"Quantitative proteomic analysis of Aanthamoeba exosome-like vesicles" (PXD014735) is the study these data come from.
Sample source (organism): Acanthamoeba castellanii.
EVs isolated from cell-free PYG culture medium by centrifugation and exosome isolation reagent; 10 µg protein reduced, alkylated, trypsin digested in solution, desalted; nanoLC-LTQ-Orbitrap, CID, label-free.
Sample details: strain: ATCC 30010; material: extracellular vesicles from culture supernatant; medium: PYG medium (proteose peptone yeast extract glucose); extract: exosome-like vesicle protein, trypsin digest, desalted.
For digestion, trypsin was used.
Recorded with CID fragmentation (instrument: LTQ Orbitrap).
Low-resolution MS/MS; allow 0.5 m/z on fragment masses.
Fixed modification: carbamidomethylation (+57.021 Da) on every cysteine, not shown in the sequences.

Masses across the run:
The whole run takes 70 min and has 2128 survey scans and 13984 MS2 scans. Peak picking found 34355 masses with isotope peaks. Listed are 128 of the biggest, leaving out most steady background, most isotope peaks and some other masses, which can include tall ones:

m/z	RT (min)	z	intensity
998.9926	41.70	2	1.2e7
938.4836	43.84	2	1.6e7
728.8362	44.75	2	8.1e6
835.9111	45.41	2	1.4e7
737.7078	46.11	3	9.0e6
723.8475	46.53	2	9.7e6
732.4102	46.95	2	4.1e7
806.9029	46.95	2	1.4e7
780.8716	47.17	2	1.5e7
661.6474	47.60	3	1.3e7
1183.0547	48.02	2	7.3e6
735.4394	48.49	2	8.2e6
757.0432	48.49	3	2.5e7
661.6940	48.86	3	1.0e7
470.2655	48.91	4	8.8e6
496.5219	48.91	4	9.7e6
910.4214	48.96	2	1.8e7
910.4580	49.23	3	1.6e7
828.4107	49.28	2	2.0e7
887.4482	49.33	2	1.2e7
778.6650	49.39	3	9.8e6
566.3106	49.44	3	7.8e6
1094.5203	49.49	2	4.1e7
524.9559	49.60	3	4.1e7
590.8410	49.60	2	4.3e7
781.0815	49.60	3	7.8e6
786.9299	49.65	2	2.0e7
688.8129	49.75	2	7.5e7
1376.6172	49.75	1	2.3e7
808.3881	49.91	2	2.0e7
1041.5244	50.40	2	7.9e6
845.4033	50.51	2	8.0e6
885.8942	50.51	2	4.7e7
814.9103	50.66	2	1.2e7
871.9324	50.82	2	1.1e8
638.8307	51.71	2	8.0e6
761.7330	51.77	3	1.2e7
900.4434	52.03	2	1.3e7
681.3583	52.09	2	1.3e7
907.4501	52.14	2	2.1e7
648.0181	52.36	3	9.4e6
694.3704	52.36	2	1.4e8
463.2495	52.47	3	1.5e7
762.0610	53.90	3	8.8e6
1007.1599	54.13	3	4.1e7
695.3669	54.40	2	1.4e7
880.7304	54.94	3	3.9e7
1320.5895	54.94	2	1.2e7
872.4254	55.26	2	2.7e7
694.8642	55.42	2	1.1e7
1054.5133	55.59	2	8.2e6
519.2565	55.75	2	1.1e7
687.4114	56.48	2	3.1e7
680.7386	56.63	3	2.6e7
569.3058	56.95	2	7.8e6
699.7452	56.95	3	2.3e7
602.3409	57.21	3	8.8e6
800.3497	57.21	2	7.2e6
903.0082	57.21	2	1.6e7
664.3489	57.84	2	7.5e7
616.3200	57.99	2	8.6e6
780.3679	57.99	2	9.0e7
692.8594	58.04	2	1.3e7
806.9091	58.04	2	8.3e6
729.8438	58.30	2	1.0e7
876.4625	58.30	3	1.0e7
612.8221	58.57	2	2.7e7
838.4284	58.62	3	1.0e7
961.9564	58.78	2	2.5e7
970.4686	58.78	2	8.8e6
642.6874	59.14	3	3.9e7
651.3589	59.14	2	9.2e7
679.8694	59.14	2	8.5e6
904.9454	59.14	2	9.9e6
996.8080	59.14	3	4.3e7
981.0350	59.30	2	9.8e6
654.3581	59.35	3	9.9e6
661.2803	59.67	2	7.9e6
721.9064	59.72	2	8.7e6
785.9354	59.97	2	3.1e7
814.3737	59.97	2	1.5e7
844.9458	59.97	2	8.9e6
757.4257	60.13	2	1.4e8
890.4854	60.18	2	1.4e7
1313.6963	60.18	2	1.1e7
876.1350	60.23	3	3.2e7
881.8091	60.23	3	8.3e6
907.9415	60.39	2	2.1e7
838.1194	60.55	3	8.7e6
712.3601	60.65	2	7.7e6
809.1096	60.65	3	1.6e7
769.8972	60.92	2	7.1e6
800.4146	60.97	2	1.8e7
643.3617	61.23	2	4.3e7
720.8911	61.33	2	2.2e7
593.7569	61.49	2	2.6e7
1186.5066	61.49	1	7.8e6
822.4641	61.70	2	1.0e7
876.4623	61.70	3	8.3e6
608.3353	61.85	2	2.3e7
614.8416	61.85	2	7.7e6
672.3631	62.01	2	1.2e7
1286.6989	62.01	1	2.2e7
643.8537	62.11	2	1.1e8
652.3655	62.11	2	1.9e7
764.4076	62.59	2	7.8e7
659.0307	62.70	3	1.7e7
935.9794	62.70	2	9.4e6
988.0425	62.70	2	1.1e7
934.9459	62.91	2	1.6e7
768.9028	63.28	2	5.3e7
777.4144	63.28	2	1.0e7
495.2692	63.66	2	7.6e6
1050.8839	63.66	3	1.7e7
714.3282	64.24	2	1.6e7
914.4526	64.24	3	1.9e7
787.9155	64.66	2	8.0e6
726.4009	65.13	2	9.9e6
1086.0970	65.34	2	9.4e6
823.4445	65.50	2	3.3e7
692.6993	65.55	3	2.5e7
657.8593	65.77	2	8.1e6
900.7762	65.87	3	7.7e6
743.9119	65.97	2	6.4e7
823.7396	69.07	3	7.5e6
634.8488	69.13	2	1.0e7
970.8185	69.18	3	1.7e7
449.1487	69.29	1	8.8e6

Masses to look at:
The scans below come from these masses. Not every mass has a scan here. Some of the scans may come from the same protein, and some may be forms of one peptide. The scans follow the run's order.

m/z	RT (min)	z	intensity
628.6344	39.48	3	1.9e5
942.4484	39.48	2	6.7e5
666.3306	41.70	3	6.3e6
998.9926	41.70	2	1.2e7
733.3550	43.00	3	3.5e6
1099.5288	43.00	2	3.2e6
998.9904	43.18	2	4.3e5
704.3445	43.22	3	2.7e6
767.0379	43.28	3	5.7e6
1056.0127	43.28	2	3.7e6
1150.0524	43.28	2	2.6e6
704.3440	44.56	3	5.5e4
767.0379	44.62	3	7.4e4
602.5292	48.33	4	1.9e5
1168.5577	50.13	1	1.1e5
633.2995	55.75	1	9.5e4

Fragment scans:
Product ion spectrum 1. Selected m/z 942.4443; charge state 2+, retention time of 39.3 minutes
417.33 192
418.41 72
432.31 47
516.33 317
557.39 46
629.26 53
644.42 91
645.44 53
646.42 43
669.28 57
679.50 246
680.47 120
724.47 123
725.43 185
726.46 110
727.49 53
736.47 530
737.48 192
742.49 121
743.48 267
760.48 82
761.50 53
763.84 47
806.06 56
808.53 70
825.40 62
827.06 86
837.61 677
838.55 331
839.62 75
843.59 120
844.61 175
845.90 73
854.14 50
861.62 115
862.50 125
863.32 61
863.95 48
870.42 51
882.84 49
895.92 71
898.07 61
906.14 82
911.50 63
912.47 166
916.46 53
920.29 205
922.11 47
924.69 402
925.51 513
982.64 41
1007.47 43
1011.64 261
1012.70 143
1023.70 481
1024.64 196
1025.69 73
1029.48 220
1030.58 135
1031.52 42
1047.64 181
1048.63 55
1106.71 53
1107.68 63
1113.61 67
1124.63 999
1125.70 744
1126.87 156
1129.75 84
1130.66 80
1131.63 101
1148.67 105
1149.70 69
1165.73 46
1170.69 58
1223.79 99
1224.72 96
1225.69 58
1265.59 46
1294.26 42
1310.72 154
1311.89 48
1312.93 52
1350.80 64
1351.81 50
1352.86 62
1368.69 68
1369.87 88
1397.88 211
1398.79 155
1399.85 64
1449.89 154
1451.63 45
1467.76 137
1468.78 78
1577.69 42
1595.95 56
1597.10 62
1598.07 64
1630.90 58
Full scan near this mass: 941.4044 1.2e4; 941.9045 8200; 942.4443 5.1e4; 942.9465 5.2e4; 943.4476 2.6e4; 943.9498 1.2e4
Fragment ions: 1124.63: y9 | 1125.70: y9+i | 837.61: y7 | 736.47: y6 | 1023.70: y8 | 838.55: y7+i | 516.33: y4 | 743.48: b8-NH3 | 679.50: y5 | 1029.48: b10-H2O | 1397.88: y12 | 1024.64: y8+i | 737.48: y6+i | 417.33: y3 | 1047.64: b10 | 1398.79: y12+i | 1310.72: y11 | 1467.76: b14 | 862.50: y15-H2O^2 | 742.49: b8-H2O | 843.59: b9-H2O | 680.47: y5+i | 861.62: b9 | 1148.67: b11 | 1131.63: b11-NH3 | 1223.79: y10 | 1224.72: y10+i | 644.42: b7-NH3 | 760.48: b8 | 1468.78: b14+i | 418.41: y3+i | 1149.70: b11+i | 1368.69: b13 | 1350.80: b13-H2O | 1107.68: y9-NH3 | 1597.10: b15+i | 1595.95: b15 | 1048.63: b10+i | 1106.71: y9-H2O | 761.50: b8+i | 1311.89: y11+i | 557.39: b6-NH3
Assignment: AANTESSVTWTGYVQNR
Probability correct: 0.99
Next best: none found
Protein: Uncharacterized protein (ACA1_045380, L8H297)

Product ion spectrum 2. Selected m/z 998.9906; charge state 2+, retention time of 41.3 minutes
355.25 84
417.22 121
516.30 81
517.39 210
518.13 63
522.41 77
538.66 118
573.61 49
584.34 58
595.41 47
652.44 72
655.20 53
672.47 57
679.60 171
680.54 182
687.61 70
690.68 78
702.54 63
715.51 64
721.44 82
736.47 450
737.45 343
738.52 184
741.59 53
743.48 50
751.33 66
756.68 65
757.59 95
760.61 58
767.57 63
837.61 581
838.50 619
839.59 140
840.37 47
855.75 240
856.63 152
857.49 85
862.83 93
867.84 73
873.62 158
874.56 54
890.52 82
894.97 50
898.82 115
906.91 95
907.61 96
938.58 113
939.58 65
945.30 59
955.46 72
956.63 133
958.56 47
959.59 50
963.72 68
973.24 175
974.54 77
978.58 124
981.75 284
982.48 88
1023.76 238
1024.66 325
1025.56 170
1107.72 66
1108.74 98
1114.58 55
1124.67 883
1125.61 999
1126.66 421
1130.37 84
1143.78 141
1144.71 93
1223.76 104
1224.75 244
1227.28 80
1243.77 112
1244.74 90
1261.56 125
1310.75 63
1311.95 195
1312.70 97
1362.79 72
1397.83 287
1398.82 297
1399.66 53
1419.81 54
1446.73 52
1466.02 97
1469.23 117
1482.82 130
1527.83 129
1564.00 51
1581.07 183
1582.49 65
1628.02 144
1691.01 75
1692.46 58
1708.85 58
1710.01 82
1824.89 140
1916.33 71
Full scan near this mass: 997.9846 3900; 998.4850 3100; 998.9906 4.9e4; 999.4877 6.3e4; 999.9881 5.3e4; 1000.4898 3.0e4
Against scan 1, the neutral mass is about 113.09 Da heavier. Recurring here: that scan's y5, y6, y7, y8, y9, y10, y11 and y12. Moved by the same mass: that scan's b8 to 873.62 (b9 here), b9 to 974.54 (b10 here), b11 to 1261.56 (b12 here), b14 to 1581.07 (b15 here), b15 to 1708.85 (b16 here).
Fragment ions: 1124.67: y9 | 837.61: y7 | 736.47: y6 | 1398.82: y12+i | 1397.83: y12 | 1023.76: y8 | 1581.07: b15 | 679.60: y5 | 873.62: b9 | 1628.02: y14 | 1143.78: b11-NH3 | 956.63: b10-H2O | 1261.56: b12 | 417.22: y3 | 1243.77: b12-H2O | 1223.76: y10 | 757.59: b8-NH3 | 1144.71: b11-NH3+i | 516.30: y4 | 974.54: b10 | 1691.01: b16-H2O | 687.61: b7 | 1107.72: y9-NH3 | 756.68: b8-H2O | 1310.75: y11 | 1708.85: b16 | 874.56: b9+i | 1564.00: b15-NH3
Assignment: IAANTESSVTWTGYVQNR
Probability correct: 0.99
Next best: none found
Protein: Uncharacterized protein (ACA1_045380, L8H297)

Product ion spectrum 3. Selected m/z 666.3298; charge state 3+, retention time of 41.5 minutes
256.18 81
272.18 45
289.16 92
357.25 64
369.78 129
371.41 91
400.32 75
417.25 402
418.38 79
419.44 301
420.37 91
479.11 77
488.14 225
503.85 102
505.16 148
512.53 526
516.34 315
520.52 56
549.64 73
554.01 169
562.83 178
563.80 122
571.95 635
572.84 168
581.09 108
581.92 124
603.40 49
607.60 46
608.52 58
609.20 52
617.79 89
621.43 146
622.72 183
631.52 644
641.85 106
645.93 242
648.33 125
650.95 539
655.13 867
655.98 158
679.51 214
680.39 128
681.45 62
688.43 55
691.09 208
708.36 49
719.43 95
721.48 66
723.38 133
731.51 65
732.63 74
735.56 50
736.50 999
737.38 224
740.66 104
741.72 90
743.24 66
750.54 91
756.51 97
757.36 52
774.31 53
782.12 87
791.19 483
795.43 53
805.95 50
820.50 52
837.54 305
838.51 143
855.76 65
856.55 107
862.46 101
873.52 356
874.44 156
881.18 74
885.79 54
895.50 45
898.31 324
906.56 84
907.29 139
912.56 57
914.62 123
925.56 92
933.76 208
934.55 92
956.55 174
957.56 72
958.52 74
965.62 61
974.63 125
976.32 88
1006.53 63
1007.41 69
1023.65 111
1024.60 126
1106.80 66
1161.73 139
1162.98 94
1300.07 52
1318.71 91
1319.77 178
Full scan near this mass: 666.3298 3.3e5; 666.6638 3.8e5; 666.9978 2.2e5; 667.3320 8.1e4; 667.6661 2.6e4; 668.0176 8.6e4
Same neutral mass as scan 2, at another charge and at about the same time. Recurring here: scan 2's b9, b10, y3, y4, y5, y6, y7 and y8.
Fragment ions: 736.50: y6 | 631.52: b12^2 | 571.95: b11-H2O^2 | 650.95: b13-H2O^2 | 512.53: y8^2 | 791.19: b15^2 | 417.25: y3 | 873.52: b9 | 516.34: y4 | 837.54: y7 | 419.44: y7^2 | 488.14: b10^2 | 737.38: y6+i | 679.51: y5 | 562.83: y9^2 | 956.55: b10-H2O | 554.01: y9-H2O^2 | 874.44: b9+i | 838.51: y7+i | 907.29: y16^2 | 974.63: b10 | 1023.65: y8 | 581.09: b11^2 | 756.51: b8-H2O | 719.43: y6-NH3 | 289.16: y2 | 1318.71: b13 | 782.12: b15-H2O^2 | 256.18: b3 | 418.38: y3+i | 400.32: y3-NH3 | 732.63: b14-H2O^2 | 1006.53: y8-NH3 | 774.31: b8 | 820.50: y7-NH3 | 603.40: y10-H2O^2 | 272.18: y2-NH3
Assignment: IAANTESSVTWTGYVQNR
Probability correct: 0.99
Next best: none found
Protein: Uncharacterized protein (ACA1_045380, L8H297)

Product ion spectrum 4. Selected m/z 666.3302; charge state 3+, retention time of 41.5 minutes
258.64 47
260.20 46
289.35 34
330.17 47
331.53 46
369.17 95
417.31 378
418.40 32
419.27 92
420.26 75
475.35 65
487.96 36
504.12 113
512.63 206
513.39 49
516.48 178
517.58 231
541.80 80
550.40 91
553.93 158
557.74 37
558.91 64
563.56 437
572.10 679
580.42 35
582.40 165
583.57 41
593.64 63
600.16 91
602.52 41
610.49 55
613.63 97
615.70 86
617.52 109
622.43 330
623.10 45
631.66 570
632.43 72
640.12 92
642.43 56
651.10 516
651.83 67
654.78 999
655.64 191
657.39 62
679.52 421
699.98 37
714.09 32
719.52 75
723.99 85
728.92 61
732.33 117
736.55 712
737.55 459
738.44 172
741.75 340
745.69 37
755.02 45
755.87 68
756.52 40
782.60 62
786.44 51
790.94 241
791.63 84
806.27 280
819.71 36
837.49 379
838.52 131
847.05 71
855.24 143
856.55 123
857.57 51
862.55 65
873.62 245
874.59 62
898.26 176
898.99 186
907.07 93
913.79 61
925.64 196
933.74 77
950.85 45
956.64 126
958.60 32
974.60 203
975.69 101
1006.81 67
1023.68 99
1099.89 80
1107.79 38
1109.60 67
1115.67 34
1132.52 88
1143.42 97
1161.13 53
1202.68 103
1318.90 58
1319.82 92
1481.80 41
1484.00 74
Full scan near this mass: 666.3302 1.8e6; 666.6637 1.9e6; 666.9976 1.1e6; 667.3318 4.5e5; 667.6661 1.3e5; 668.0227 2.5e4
Same precursor as scan 3 and at about the same time. Shared peaks include scan 3's y4, y5, y6, y7, y7^2, y8, y8^2 and y16^2.
Fragment ions: 736.55: y6 | 572.10: b11-H2O^2 | 631.66: b12^2 | 651.10: b13-H2O^2 | 679.52: y5 | 837.49: y7 | 417.31: y3 | 741.75: b14^2 | 622.43: b12-H2O^2 | 873.62: b9 | 790.94: b15^2 | 512.63: y8^2 | 974.60: b10 | 516.48: y4 | 898.26: y16-H2O^2 | 582.40: b6-H2O | 553.93: y9-H2O^2 | 855.24: b16^2 | 838.52: y7+i | 956.64: b10-H2O | 856.55: b9-NH3 | 975.69: b10+i | 1023.68: y8 | 907.07: y16^2 | 419.27: y7^2 | 719.52: y6-NH3 | 862.55: y15-H2O^2 | 874.59: b9+i | 1318.90: b13 | 857.57: b9-NH3+i | 755.02: y13-H2O^2 | 1481.80: b14 | 583.57: b6-H2O+i | 756.52: b8-H2O | 487.96: b10^2 | 289.35: y2 | 418.40: y3+i
Assignment: IAANTESSVTWTGYVQNR
Probability correct: 0.99
Next best: none found
Protein: Uncharacterized protein (ACA1_045380, L8H297)

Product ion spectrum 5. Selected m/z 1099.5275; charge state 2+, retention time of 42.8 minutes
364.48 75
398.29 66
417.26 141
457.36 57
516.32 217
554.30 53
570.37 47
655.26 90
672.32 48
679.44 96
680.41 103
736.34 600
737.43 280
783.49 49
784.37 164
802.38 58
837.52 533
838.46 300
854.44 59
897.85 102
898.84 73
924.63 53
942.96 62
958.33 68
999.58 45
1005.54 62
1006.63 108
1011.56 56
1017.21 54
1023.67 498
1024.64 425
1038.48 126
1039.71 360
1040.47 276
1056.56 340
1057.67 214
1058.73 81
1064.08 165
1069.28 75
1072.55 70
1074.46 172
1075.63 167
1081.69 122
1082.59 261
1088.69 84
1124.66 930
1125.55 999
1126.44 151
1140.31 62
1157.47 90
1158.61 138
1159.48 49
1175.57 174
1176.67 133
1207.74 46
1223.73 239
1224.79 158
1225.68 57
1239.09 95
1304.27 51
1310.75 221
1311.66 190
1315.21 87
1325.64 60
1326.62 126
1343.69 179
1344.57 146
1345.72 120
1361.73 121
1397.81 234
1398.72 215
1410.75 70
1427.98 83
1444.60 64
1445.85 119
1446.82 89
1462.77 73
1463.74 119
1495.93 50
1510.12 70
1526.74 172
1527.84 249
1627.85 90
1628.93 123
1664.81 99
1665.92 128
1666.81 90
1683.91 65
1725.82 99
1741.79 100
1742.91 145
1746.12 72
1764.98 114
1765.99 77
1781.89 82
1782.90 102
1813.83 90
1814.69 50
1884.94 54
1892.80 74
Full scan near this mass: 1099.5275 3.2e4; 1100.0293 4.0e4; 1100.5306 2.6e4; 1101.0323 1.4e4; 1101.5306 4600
Against scan 4, the neutral mass is about 201.07 Da heavier. Recurring here: scan 4's y3, y4, y5, y6, y7 and y8. Moved by the same mass: scan 4's b9 to 1074.46 (b11 here), b10 to 1175.57 (b12 here).
Fragment ions: 1124.66: y9 | 736.34: y6 | 837.52: y7 | 1023.67: y8 | 838.46: y7+i | 737.43: y6+i | 1223.73: y10 | 1397.81: y12 | 1310.75: y11 | 516.32: y4 | 1398.72: y12+i | 1311.66: y11+i | 1343.69: b13-H2O | 1175.57: b12 | 1526.74: y13 | 1074.46: b11 | 784.37: b8-NH3 | 1224.79: y10+i | 1344.57: b13-H2O+i | 417.26: y3 | 1158.61: b12-NH3 | 1176.67: b12+i | 1665.92: b16-NH3 | 1361.73: b13 | 1445.85: b14-NH3 | 1764.98: b17-NH3 | 1006.63: y8-NH3 | 1782.90: b17+i | 1741.79: y15 | 1664.81: b16-H2O | 679.44: y5 | 1666.81: b16-NH3+i | 655.26: b7-NH3 | 1627.85: y14 | 1446.82: b14-NH3+i | 1781.89: b17 | 1765.99: b17-NH3+i | 1462.77: b14 | 1444.60: b14-H2O | 1005.54: y8-H2O | 457.36: b5 | 554.30: b6-NH3 | 1159.48: b12-NH3+i | 783.49: b8-H2O | 672.32: b7
Assignment: SNIAANTESSVTWTGYVQNR
Probability correct: 0.99
Next best: none found
Protein: Uncharacterized protein (ACA1_045380, L8H297)

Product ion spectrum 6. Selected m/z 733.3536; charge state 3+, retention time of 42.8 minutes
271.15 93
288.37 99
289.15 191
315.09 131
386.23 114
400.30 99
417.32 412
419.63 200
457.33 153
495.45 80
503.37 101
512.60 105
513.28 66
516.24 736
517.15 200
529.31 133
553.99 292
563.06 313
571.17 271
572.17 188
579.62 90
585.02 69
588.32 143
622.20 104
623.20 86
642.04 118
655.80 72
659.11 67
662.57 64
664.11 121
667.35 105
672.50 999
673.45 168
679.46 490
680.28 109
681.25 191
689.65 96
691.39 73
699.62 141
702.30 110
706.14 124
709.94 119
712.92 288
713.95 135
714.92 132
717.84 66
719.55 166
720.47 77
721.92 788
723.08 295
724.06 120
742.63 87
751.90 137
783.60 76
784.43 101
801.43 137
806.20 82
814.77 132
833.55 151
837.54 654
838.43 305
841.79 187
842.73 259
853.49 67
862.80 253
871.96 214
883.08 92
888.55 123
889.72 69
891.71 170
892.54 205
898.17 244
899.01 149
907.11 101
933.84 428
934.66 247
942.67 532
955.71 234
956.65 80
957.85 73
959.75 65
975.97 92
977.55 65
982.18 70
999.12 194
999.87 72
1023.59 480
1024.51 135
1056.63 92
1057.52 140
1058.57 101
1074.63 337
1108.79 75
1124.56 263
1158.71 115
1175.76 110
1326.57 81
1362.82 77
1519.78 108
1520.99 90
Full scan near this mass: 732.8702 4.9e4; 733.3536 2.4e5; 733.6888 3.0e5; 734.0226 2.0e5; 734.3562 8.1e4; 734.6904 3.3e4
The same neutral mass as scan 5, at another charge and at about the same time. Recurring here: that scan's b11, b12, y3, y4, y5, y7, y8 and y9.
Fragment ions: 672.50: b7 or b13-H2O^2 | 516.24: y4 | 837.54: y7 | 942.67: y17^2 | 679.46: y5 | 1023.59: y8 | 417.32: y3 | 1074.63: b11 | 563.06: y9^2 | 838.43: y7+i | 1124.56: y9 | 955.71: b18^2 | 517.15: y4+i | 999.12: y18^2 | 289.15: y2 | 891.71: b17^2 | 457.33: b5 | 588.32: b12^2 | 699.62: y12^2 | 801.43: b8 | 1024.51: y8+i | 814.77: y14^2 | 888.55: b9 | 386.23: b4 | 1175.76: b12 | 680.28: y5+i | 1519.78: b15 | 907.11: y16^2 | 784.43: b8-NH3 | 400.30: y3-NH3 | 783.60: b8-H2O | 655.80: y11^2 | 889.72: b9+i | 662.57: y5-NH3
Assignment: SNIAANTESSVTWTGYVQNR
Probability correct: 0.99
Next best: none found
Protein: Uncharacterized protein (ACA1_045380, L8H297)

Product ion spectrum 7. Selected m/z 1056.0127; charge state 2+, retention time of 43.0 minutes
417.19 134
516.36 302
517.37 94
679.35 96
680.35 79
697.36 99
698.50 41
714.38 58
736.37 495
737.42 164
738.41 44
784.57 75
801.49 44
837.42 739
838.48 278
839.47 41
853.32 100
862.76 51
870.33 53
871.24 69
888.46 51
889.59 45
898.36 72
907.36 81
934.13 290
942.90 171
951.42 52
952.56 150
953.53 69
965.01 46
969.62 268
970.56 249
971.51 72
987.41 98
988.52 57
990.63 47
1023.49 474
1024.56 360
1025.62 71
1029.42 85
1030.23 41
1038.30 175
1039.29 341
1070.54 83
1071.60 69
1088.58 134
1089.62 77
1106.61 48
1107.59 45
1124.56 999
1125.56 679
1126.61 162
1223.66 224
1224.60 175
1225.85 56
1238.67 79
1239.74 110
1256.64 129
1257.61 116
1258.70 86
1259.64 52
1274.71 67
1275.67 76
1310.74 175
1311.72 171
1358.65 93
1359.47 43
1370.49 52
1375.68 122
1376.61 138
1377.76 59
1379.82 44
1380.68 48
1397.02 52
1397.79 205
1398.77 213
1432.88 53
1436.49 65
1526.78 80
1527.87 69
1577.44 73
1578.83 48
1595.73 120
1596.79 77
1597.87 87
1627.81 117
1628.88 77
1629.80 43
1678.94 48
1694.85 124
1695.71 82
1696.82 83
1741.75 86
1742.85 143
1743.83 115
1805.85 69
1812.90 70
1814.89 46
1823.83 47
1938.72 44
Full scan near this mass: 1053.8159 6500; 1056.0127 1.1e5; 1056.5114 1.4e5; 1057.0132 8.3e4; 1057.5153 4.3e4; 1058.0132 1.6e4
Compared with scan 6, this peptide measures about 87.03 Da lighter. Shared peaks include that scan's y3, y4, y5, y7, y8 and y9. Moved by the same mass: scan 6's b8 to 714.38 (b7 here), b9 to 801.49 (b8 here), b11 to 987.41 (b10 here), b12 to 1088.58 (b11 here).
Fragment ions: 1124.56: y9 | 837.42: y7 | 1125.56: y9+i | 736.37: y6 | 1023.49: y8 | 1024.56: y8+i | 516.36: y4 | 838.48: y7+i | 1223.66: y10 | 1398.77: y12+i | 1397.79: y12 | 1224.60: y10+i | 1310.74: y11 | 1311.72: y11+i | 737.42: y6+i | 1088.58: b11 | 417.19: y3 | 1256.64: b12-H2O | 1694.85: b16 | 1375.68: b13 | 1595.73: b15 | 1627.81: y14 | 697.36: b7-NH3 | 987.41: b10 | 679.35: y5 | 517.37: y4+i | 1358.65: b13-NH3 | 1741.75: y15 | 1070.54: b11-H2O | 1695.71: b16+i | 1526.78: y13 | 1628.88: y14+i | 1089.62: b11+i | 1596.79: b15+i | 1812.90: y16 | 1527.87: y13+i | 1805.85: b17-NH3 | 1274.71: b12 | 714.38: b7 | 988.52: b10+i | 870.33: b9-H2O | 888.46: b9 | 1380.68: y12-NH3 | 1578.83: b15-NH3 | 1106.61: y9-H2O | 1379.82: y12-H2O | 801.49: b8 | 1359.47: b13-NH3+i | 698.50: b7-NH3+i
Assignment: NIAANTESSVTWTGYVQNR
Probability correct: 0.99
Next best: none found
Protein: Uncharacterized protein (ACA1_045380, L8H297)

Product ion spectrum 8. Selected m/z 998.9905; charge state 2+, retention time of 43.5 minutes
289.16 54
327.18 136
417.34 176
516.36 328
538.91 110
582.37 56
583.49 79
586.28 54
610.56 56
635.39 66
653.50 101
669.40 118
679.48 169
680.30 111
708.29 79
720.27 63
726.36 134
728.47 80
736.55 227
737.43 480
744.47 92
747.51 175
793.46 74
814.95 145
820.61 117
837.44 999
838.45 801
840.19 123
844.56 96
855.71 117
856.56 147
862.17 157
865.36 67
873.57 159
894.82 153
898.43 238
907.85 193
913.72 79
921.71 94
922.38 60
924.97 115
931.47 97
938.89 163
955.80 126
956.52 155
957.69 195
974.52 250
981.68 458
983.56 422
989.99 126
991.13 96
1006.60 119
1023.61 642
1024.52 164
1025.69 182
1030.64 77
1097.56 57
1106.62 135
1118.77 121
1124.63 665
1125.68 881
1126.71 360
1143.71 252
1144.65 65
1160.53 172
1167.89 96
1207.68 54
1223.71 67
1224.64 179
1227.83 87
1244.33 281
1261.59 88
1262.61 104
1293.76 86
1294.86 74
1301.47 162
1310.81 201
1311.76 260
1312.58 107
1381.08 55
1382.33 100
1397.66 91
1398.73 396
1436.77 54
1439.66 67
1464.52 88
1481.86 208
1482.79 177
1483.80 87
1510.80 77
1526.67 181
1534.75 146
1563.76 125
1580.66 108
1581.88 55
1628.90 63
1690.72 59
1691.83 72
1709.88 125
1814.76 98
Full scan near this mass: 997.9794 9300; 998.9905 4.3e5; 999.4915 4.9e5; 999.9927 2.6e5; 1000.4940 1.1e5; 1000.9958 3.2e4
The same precursor as scan 2, but 2 min later. The peaks in common include scan 2's y5, y6, y7, y8, y9, y10, y11 and y12.
Fragment ions: 837.44: y7 | 1124.63: y9 | 1023.61: y8 | 516.36: y4 | 1143.71: b11-NH3 | 974.52: b10 | 736.55: y6 | 1481.86: b14 | 1310.81: y11 | 1526.67: y13 | 1482.79: b14+i | 417.34: y3 | 1160.53: b11 | 679.48: y5 | 1024.52: y8+i | 873.57: b9 | 956.52: b10-H2O | 856.56: b9-NH3 | 1106.62: y9-H2O | 989.99: precursor-H2O^2 | 1563.76: b15-NH3 | 1006.60: y8-NH3 | 669.40: b7-H2O | 1580.66: b15 | 1397.66: y12 | 1261.59: b12 | 1293.76: y11-NH3 | 583.49: b6-NH3 | 1294.86: y11-NH3+i | 1691.83: b16-NH3 | 1223.71: y10 | 1144.65: b11-NH3+i | 1690.72: b16-H2O | 582.37: b6-H2O | 289.16: y2
Assignment: IAANTESSVTWTGYVQNR
Probability correct: 0.99
Next best: none found
Protein: Uncharacterized protein (ACA1_045380, L8H297)

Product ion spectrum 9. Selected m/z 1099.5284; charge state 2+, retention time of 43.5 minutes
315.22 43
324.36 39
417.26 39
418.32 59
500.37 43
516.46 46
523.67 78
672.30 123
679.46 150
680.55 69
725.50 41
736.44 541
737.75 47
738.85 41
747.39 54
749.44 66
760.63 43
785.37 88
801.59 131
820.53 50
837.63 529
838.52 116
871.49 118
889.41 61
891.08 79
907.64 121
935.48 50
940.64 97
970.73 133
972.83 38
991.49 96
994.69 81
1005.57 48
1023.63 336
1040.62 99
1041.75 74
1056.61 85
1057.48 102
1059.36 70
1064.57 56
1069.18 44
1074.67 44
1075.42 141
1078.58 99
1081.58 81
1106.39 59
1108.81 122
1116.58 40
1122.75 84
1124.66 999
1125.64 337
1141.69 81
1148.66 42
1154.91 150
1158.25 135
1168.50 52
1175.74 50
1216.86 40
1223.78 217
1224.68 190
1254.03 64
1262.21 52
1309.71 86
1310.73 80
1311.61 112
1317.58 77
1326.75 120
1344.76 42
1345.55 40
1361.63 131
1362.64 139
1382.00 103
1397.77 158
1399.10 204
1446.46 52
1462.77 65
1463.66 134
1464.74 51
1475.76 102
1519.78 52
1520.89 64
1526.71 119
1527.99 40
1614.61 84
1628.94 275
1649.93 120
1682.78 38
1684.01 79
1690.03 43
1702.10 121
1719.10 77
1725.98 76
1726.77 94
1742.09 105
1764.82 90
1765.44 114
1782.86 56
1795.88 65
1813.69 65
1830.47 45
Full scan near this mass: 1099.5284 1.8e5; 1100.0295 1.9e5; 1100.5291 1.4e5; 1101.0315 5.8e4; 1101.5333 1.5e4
The same precursor as scan 5. Recurring here: scan 5's y6, y7, y8, y9, y10, y12, y13 and y15.
Fragment ions: 1124.66: y9 | 736.44: y6 | 837.63: y7 | 1125.64: y9+i | 1023.63: y8 | 1223.78: y10 | 1224.68: y10+i | 1397.77: y12 | 679.46: y5 | 1362.64: b13+i | 1361.63: b13 | 801.59: b8 | 672.30: b7 | 1526.71: y13 | 871.49: b9-NH3 | 838.52: y7+i | 1742.09: y15 | 1057.48: b11-NH3 | 1764.82: b17-NH3 | 1056.61: b11-H2O | 680.55: y5+i | 1795.88: y16-NH3 | 1462.77: b14 | 1519.78: b15 | 820.53: y7-NH3 | 1175.74: b12 | 1005.57: y8-H2O | 516.46: y4 | 1074.67: b11 | 315.22: b3 | 1344.76: b13-NH3 | 417.26: y3 | 1682.78: b16
Assignment: SNIAANTESSVTWTGYVQNR
Probability correct: 0.99
Next best: none found
Protein: Uncharacterized protein (ACA1_045380, L8H297)

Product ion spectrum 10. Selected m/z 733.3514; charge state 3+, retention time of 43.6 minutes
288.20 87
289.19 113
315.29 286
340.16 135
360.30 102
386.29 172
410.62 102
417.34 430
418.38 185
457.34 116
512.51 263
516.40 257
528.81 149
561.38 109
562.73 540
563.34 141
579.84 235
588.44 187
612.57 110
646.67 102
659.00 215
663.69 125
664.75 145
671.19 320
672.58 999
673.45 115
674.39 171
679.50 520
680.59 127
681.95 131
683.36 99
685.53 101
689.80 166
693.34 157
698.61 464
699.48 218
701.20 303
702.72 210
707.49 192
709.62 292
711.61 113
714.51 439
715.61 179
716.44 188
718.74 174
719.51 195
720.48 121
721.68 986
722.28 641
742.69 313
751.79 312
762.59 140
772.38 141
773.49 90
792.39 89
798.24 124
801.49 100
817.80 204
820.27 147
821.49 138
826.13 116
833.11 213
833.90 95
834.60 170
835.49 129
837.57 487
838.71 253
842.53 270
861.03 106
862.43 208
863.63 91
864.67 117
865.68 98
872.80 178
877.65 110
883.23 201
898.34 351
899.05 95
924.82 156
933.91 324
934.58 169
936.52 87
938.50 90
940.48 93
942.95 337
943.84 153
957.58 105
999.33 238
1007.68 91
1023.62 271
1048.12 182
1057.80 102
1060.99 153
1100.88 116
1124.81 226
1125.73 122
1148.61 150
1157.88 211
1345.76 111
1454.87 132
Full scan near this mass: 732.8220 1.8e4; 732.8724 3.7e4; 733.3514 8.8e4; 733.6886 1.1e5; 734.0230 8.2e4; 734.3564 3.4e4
The same precursor as scan 6. The peaks in common include scan 6's y2, y3, y4, y5, y7, y8, y9 and y18^2.
Fragment ions: 672.58: b13-H2O^2 or b7 | 679.50: y5 | 837.57: y7 | 417.34: y3 | 315.29: b3 | 1023.62: y8 | 512.51: y8^2 | 516.40: y4 | 838.71: y7+i | 999.33: y18^2 | 1124.81: y9 | 833.11: b16-H2O^2 | 719.51: y6-NH3 | 588.44: b12^2 | 386.29: b4 | 680.59: y5+i | 1125.73: y9+i | 457.34: b5 | 289.19: y2 | 612.57: y10^2 | 957.58: b10-H2O | 801.49: b8
Assignment: SNIAANTESSVTWTGYVQNR
Probability correct: 0.99
Next best: none found
Protein: Uncharacterized protein (ACA1_045380, L8H297)

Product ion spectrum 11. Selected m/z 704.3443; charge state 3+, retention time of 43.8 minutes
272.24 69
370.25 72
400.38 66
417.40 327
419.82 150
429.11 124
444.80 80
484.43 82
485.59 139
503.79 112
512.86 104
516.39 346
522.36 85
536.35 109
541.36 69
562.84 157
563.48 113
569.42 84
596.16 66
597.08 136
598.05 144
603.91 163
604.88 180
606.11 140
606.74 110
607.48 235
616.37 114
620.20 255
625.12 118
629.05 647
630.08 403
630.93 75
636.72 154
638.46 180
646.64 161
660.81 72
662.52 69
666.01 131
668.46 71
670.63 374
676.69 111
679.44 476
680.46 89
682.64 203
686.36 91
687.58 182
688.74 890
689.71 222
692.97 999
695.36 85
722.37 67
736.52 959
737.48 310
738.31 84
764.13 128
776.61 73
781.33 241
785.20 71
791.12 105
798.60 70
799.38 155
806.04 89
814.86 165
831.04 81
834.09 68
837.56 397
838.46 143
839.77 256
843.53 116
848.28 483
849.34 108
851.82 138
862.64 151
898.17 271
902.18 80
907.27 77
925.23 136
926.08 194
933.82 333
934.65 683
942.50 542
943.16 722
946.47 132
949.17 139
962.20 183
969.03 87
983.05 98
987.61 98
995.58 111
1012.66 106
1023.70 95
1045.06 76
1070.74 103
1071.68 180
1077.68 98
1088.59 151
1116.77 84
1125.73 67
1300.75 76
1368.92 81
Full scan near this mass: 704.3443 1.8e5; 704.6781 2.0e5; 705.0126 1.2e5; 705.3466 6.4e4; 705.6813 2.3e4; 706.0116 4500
Same neutral mass as scan 7, in a different charge state. Shared peaks include scan 7's b10, b11, y3, y4, y5, y6, y7 and y8.
Fragment ions: 736.52: y6 | 688.74: b13^2 | 629.05: b12-H2O^2 | 942.50: y17^2 | 848.28: b16^2 | 679.44: y5 | 837.56: y7 | 516.39: y4 | 417.40: y3 | 737.48: y6+i | 562.84: y9^2 | 1088.59: b11 | 838.46: y7+i | 764.13: y13^2 | 987.61: b10 | 1023.70: y8 | 680.46: y5+i | 969.03: b18^2 | 484.43: b5 | 444.80: b9^2 | 907.27: y16^2 | 370.25: b4 | 798.60: b15^2 | 662.52: y5-NH3 | 272.24: y2-NH3 | 400.38: y3-NH3
Assignment: NIAANTESSVTWTGYVQNR
Probability correct: 0.99
Next best: none found
Protein: Uncharacterized protein (ACA1_045380, L8H297)

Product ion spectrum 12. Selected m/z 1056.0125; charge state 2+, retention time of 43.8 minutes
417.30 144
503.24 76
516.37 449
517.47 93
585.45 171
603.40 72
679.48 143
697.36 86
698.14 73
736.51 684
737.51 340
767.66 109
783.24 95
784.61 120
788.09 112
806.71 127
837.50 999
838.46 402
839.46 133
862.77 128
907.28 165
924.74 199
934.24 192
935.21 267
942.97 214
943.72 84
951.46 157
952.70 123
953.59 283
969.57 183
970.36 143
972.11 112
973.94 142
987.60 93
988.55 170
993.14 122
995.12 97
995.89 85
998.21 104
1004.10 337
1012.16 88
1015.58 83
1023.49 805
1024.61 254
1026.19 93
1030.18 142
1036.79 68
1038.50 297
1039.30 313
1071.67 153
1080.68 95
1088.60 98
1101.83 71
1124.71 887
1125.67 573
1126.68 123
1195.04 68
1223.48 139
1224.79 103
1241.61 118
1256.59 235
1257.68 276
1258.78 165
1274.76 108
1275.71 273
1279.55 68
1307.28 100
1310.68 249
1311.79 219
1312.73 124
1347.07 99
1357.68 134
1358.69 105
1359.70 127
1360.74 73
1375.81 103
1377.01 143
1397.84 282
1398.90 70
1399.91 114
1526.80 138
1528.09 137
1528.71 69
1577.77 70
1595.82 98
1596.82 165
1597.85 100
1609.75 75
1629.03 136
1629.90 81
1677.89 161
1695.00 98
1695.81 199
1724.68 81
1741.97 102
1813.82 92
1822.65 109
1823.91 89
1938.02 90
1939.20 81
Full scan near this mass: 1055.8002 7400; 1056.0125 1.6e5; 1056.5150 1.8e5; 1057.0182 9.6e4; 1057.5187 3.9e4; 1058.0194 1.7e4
The same precursor as scan 7. The peaks in common include scan 7's y6, y7, y8, y9, y11, y12, y13 and y15.
Fragment ions: 837.50: y7 | 1124.71: y9 | 1023.49: y8 | 736.51: y6 | 1125.67: y9+i | 516.37: y4 | 838.46: y7+i | 737.51: y6+i | 1397.84: y12 | 1257.68: b12-NH3 | 1024.61: y8+i | 1310.68: y11 | 1256.59: b12-H2O | 1311.79: y11+i | 969.57: b10-H2O | 585.45: b6 | 907.28: y16^2 | 1258.78: b12-NH3+i | 1677.89: b16-NH3 | 417.30: y3 | 679.48: y5 | 1526.80: y13 | 1357.68: b13-H2O | 1274.76: b12 | 1375.81: b13 | 1741.97: y15 | 1595.82: b15 | 1695.00: b16 | 1088.60: b11 | 517.47: y4+i | 987.60: b10 | 697.36: b7-NH3 | 1609.75: y14-H2O | 603.40: y10-H2O^2 | 1398.90: y12+i | 1577.77: b15-H2O
Assignment: NIAANTESSVTWTGYVQNR
Probability correct: 0.99
Next best: none found
Protein: Uncharacterized protein (ACA1_045380, L8H297)

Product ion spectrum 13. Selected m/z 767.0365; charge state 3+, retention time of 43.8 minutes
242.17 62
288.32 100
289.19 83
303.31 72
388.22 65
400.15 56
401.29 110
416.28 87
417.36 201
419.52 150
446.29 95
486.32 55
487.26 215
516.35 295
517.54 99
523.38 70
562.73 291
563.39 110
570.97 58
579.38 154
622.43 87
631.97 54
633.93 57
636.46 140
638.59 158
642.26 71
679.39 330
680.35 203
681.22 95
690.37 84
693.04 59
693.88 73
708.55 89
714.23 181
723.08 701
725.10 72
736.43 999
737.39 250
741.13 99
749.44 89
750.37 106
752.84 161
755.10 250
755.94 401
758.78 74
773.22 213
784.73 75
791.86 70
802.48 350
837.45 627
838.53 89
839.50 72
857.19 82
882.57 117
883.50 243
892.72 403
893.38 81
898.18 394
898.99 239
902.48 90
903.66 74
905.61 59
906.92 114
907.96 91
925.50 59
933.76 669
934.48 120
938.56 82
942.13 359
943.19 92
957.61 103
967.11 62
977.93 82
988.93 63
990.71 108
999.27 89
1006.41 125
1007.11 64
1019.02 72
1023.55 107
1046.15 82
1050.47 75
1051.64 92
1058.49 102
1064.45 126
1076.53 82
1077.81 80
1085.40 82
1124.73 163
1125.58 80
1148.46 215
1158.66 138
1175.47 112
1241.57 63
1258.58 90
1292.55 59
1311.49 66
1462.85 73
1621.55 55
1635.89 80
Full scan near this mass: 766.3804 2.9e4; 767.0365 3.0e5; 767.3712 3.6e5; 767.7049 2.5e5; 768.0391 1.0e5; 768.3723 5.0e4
Compared with scan 9, the neutral mass is about 101.05 Da heavier. The peaks in common include that scan's y3, y4, y5, y6, y7, y8 and y9. Shifted by that mass: scan 9's b3 to 416.28 (b4 here), b8 to 902.48 (b9 here), b11 to 1175.47 (b12 here), b13 to 1462.85 (b14 here).
Fragment ions: 736.43: y6 | 723.08: b14-H2O^2 | 837.45: y7 | 892.72: b17^2 | 898.18: y16-H2O^2 | 942.13: b18^2 | 679.39: y5 | 516.35: y4 | 737.39: y6+i | 883.50: b17-H2O^2 | 487.26: b5 | 417.36: y3 | 1124.73: y9 | 579.38: b12-H2O^2 | 419.52: y7^2 | 906.92: y16^2 | 1175.47: b12 | 1023.55: y8 | 1058.49: b11-H2O | 517.54: y4+i | 1258.58: b13-H2O | 902.48: b9 | 838.53: y7+i | 999.27: y18^2 | 416.28: b4 | 690.37: y12-H2O^2 | 289.19: y2 | 1076.53: b11 | 1125.58: y9+i | 1462.85: b14 | 303.31: b3 | 388.22: a4 | 400.15: y3-NH3 | 486.32: b10-H2O^2
Assignment: TSNIAANTESSVTWTGYVQNR
Probability correct: 0.99
Next best: none found
Protein: Uncharacterized protein (ACA1_045380, L8H297)

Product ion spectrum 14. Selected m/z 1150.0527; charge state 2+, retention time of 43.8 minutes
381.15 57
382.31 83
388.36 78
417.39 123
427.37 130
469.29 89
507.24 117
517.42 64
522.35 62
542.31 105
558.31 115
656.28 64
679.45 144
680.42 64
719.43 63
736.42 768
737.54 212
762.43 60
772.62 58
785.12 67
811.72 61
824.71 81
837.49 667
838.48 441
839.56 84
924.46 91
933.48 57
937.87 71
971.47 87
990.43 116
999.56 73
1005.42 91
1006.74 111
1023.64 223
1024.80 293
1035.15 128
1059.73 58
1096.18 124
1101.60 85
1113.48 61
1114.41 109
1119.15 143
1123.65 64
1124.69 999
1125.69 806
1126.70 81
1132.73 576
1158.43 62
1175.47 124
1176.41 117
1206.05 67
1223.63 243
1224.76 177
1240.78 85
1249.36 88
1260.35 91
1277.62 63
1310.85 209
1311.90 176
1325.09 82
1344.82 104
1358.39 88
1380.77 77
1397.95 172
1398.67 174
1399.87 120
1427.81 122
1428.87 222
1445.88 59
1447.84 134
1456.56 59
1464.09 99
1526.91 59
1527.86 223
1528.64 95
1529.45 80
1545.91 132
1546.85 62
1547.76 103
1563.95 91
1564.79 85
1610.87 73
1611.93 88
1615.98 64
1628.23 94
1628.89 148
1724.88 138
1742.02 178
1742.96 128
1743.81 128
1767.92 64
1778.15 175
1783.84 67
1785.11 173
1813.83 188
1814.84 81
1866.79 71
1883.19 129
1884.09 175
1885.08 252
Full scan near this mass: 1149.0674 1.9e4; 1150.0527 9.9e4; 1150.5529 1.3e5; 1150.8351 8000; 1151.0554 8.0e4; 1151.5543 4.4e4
Same neutral mass as scan 13, in a different charge state and at about the same time. Recurring here: that scan's y3, y5, y6, y7, y8 and y9.
Fragment ions: 1124.69: y9 | 1125.69: y9+i | 736.42: y6 | 837.49: y7 | 838.48: y7+i | 1885.08: y17+i | 1223.63: y10 | 1023.64: y8 | 737.54: y6+i | 1310.85: y11 | 1742.02: y15 | 1224.76: y10+i | 1311.90: y11+i | 1884.09: y17 | 1397.95: y12 | 679.45: y5 | 1724.88: y15-NH3 | 1545.91: b15-H2O | 1883.19: b18 | 1742.96: y15+i | 417.39: y3 | 558.31: b6 | 1563.95: b15 | 469.29: b5-H2O | 1611.93: y14-NH3+i | 971.47: b10-H2O | 1564.79: b15+i | 388.36: a4 | 1380.77: y12-NH3 | 1610.87: y14-NH3 | 1783.84: b17 | 656.28: y11^2 | 680.42: y5+i | 719.43: y6-NH3 | 1526.91: y13 | 1445.88: b14-NH3 | 1059.73: b11-NH3
Assignment: TSNIAANTESSVTWTGYVQNR
Probability correct: 0.99
Next best: none found
Protein: Uncharacterized protein (ACA1_045380, L8H297)

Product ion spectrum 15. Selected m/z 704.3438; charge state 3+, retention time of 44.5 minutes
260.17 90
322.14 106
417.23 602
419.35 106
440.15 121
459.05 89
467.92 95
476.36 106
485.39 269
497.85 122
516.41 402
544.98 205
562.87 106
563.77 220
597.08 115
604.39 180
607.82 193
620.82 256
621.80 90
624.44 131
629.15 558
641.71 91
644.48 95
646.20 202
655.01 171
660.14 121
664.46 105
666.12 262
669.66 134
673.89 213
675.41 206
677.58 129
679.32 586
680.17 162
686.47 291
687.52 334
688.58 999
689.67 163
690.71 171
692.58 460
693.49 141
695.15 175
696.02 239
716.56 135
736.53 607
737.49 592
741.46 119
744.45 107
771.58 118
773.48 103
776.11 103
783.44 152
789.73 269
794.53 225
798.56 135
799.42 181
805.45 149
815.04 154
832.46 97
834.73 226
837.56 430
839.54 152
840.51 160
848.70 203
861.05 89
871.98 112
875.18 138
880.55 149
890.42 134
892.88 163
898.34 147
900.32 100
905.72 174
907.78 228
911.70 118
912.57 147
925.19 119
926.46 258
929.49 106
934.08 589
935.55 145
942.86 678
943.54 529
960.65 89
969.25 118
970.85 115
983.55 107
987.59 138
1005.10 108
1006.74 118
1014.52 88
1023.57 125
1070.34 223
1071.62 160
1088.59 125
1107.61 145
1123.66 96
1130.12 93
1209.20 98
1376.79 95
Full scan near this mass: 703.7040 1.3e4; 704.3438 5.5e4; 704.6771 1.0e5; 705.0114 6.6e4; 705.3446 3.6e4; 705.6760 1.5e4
Same neutral mass as scan 12, in a different charge state. Recurring here: scan 12's b10, b11, y3, y4, y5, y6, y7 and y8.
Fragment ions: 688.58: b13^2 | 942.86: y17^2 | 736.53: y6 | 417.23: y3 | 679.32: y5 | 629.15: b12-H2O^2 | 837.56: y7 | 516.41: y4 | 544.98: b11^2 | 680.17: y5+i | 783.44: b8-H2O | 987.59: b10 | 798.56: b15^2 | 1023.57: y8 | 1088.59: b11 | 969.25: b18^2 | 562.87: y9^2
Assignment: NIAANTESSVTWTGYVQNR
Probability correct: 0.90
Next best: none found
Protein: Uncharacterized protein (ACA1_045380, L8H297)

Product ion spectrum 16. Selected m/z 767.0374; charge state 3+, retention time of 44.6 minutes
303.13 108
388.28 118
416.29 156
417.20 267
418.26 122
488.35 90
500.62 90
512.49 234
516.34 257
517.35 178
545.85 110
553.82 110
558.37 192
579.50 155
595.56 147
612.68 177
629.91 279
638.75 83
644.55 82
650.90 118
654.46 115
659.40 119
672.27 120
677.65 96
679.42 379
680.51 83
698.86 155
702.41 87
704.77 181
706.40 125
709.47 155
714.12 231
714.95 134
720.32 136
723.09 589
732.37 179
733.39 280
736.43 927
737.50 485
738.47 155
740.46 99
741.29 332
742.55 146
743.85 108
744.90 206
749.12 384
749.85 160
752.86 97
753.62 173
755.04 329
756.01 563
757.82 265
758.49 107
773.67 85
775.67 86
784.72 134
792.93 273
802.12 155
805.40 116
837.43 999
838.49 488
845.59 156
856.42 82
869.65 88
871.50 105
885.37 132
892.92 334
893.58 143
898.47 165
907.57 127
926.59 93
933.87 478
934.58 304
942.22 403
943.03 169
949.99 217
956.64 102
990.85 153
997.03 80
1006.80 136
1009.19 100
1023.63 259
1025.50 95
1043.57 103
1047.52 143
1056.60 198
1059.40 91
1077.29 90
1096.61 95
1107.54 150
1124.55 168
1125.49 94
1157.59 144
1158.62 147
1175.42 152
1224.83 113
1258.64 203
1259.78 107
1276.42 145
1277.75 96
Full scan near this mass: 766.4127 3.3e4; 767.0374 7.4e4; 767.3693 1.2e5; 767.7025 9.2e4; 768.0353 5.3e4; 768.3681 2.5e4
Same neutral mass as scan 14, at another charge. Shared peaks include that scan's b6, y3, y5, y6, y7, y8 and y9.
Fragment ions: 837.43: y7 | 736.43: y6 | 723.09: b14-H2O^2 | 838.49: y7+i | 737.50: y6+i | 942.22: b18^2 | 679.42: y5 | 755.04: y13-H2O^2 | 417.20: y3 | 1023.63: y8 | 516.34: y4 | 1258.64: b13-H2O | 558.37: b6 | 1124.55: y9 | 416.29: b4 | 1107.54: y9-NH3 | 1157.59: b12-H2O | 388.28: a4 | 303.13: b3 | 1259.78: b13-H2O+i | 871.50: y15^2 | 1125.49: y9+i | 680.51: y5+i
Assignment: TSNIAANTESSVTWTGYVQNR
Probability correct: 0.99
Next best: none found
Protein: Uncharacterized protein (ACA1_045380, L8H297)

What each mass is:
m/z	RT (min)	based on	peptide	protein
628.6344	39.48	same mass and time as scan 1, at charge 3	AANTESSVTWTGYVQNR	Uncharacterized protein (L8H297)
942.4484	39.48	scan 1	AANTESSVTWTGYVQNR	Uncharacterized protein (L8H297)
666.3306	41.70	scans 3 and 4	IAANTESSVTWTGYVQNR	Uncharacterized protein (L8H297)
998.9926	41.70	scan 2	IAANTESSVTWTGYVQNR	Uncharacterized protein (L8H297)
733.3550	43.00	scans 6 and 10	SNIAANTESSVTWTGYVQNR	Uncharacterized protein (L8H297)
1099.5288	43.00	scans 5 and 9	SNIAANTESSVTWTGYVQNR	Uncharacterized protein (L8H297)
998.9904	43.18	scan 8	IAANTESSVTWTGYVQNR	Uncharacterized protein (L8H297)
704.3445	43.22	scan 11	NIAANTESSVTWTGYVQNR	Uncharacterized protein (L8H297)
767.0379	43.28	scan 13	TSNIAANTESSVTWTGYVQNR	Uncharacterized protein (L8H297)
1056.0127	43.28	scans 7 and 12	NIAANTESSVTWTGYVQNR	Uncharacterized protein (L8H297)
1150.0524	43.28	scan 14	TSNIAANTESSVTWTGYVQNR	Uncharacterized protein (L8H297)
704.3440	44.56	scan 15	NIAANTESSVTWTGYVQNR	Uncharacterized protein (L8H297)
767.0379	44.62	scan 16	TSNIAANTESSVTWTGYVQNR	Uncharacterized protein (L8H297)
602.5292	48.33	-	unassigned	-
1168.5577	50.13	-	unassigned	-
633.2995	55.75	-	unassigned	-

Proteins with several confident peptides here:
- Scans 1, 2, 3, 4, 5, 6, 7, 8, 9, 10, 11, 12, 13, 14, 15 and 16: 5 peptides of Uncharacterized protein (ACA1_045380, L8H297). These scans cover residues 53-73 of its 533 residues.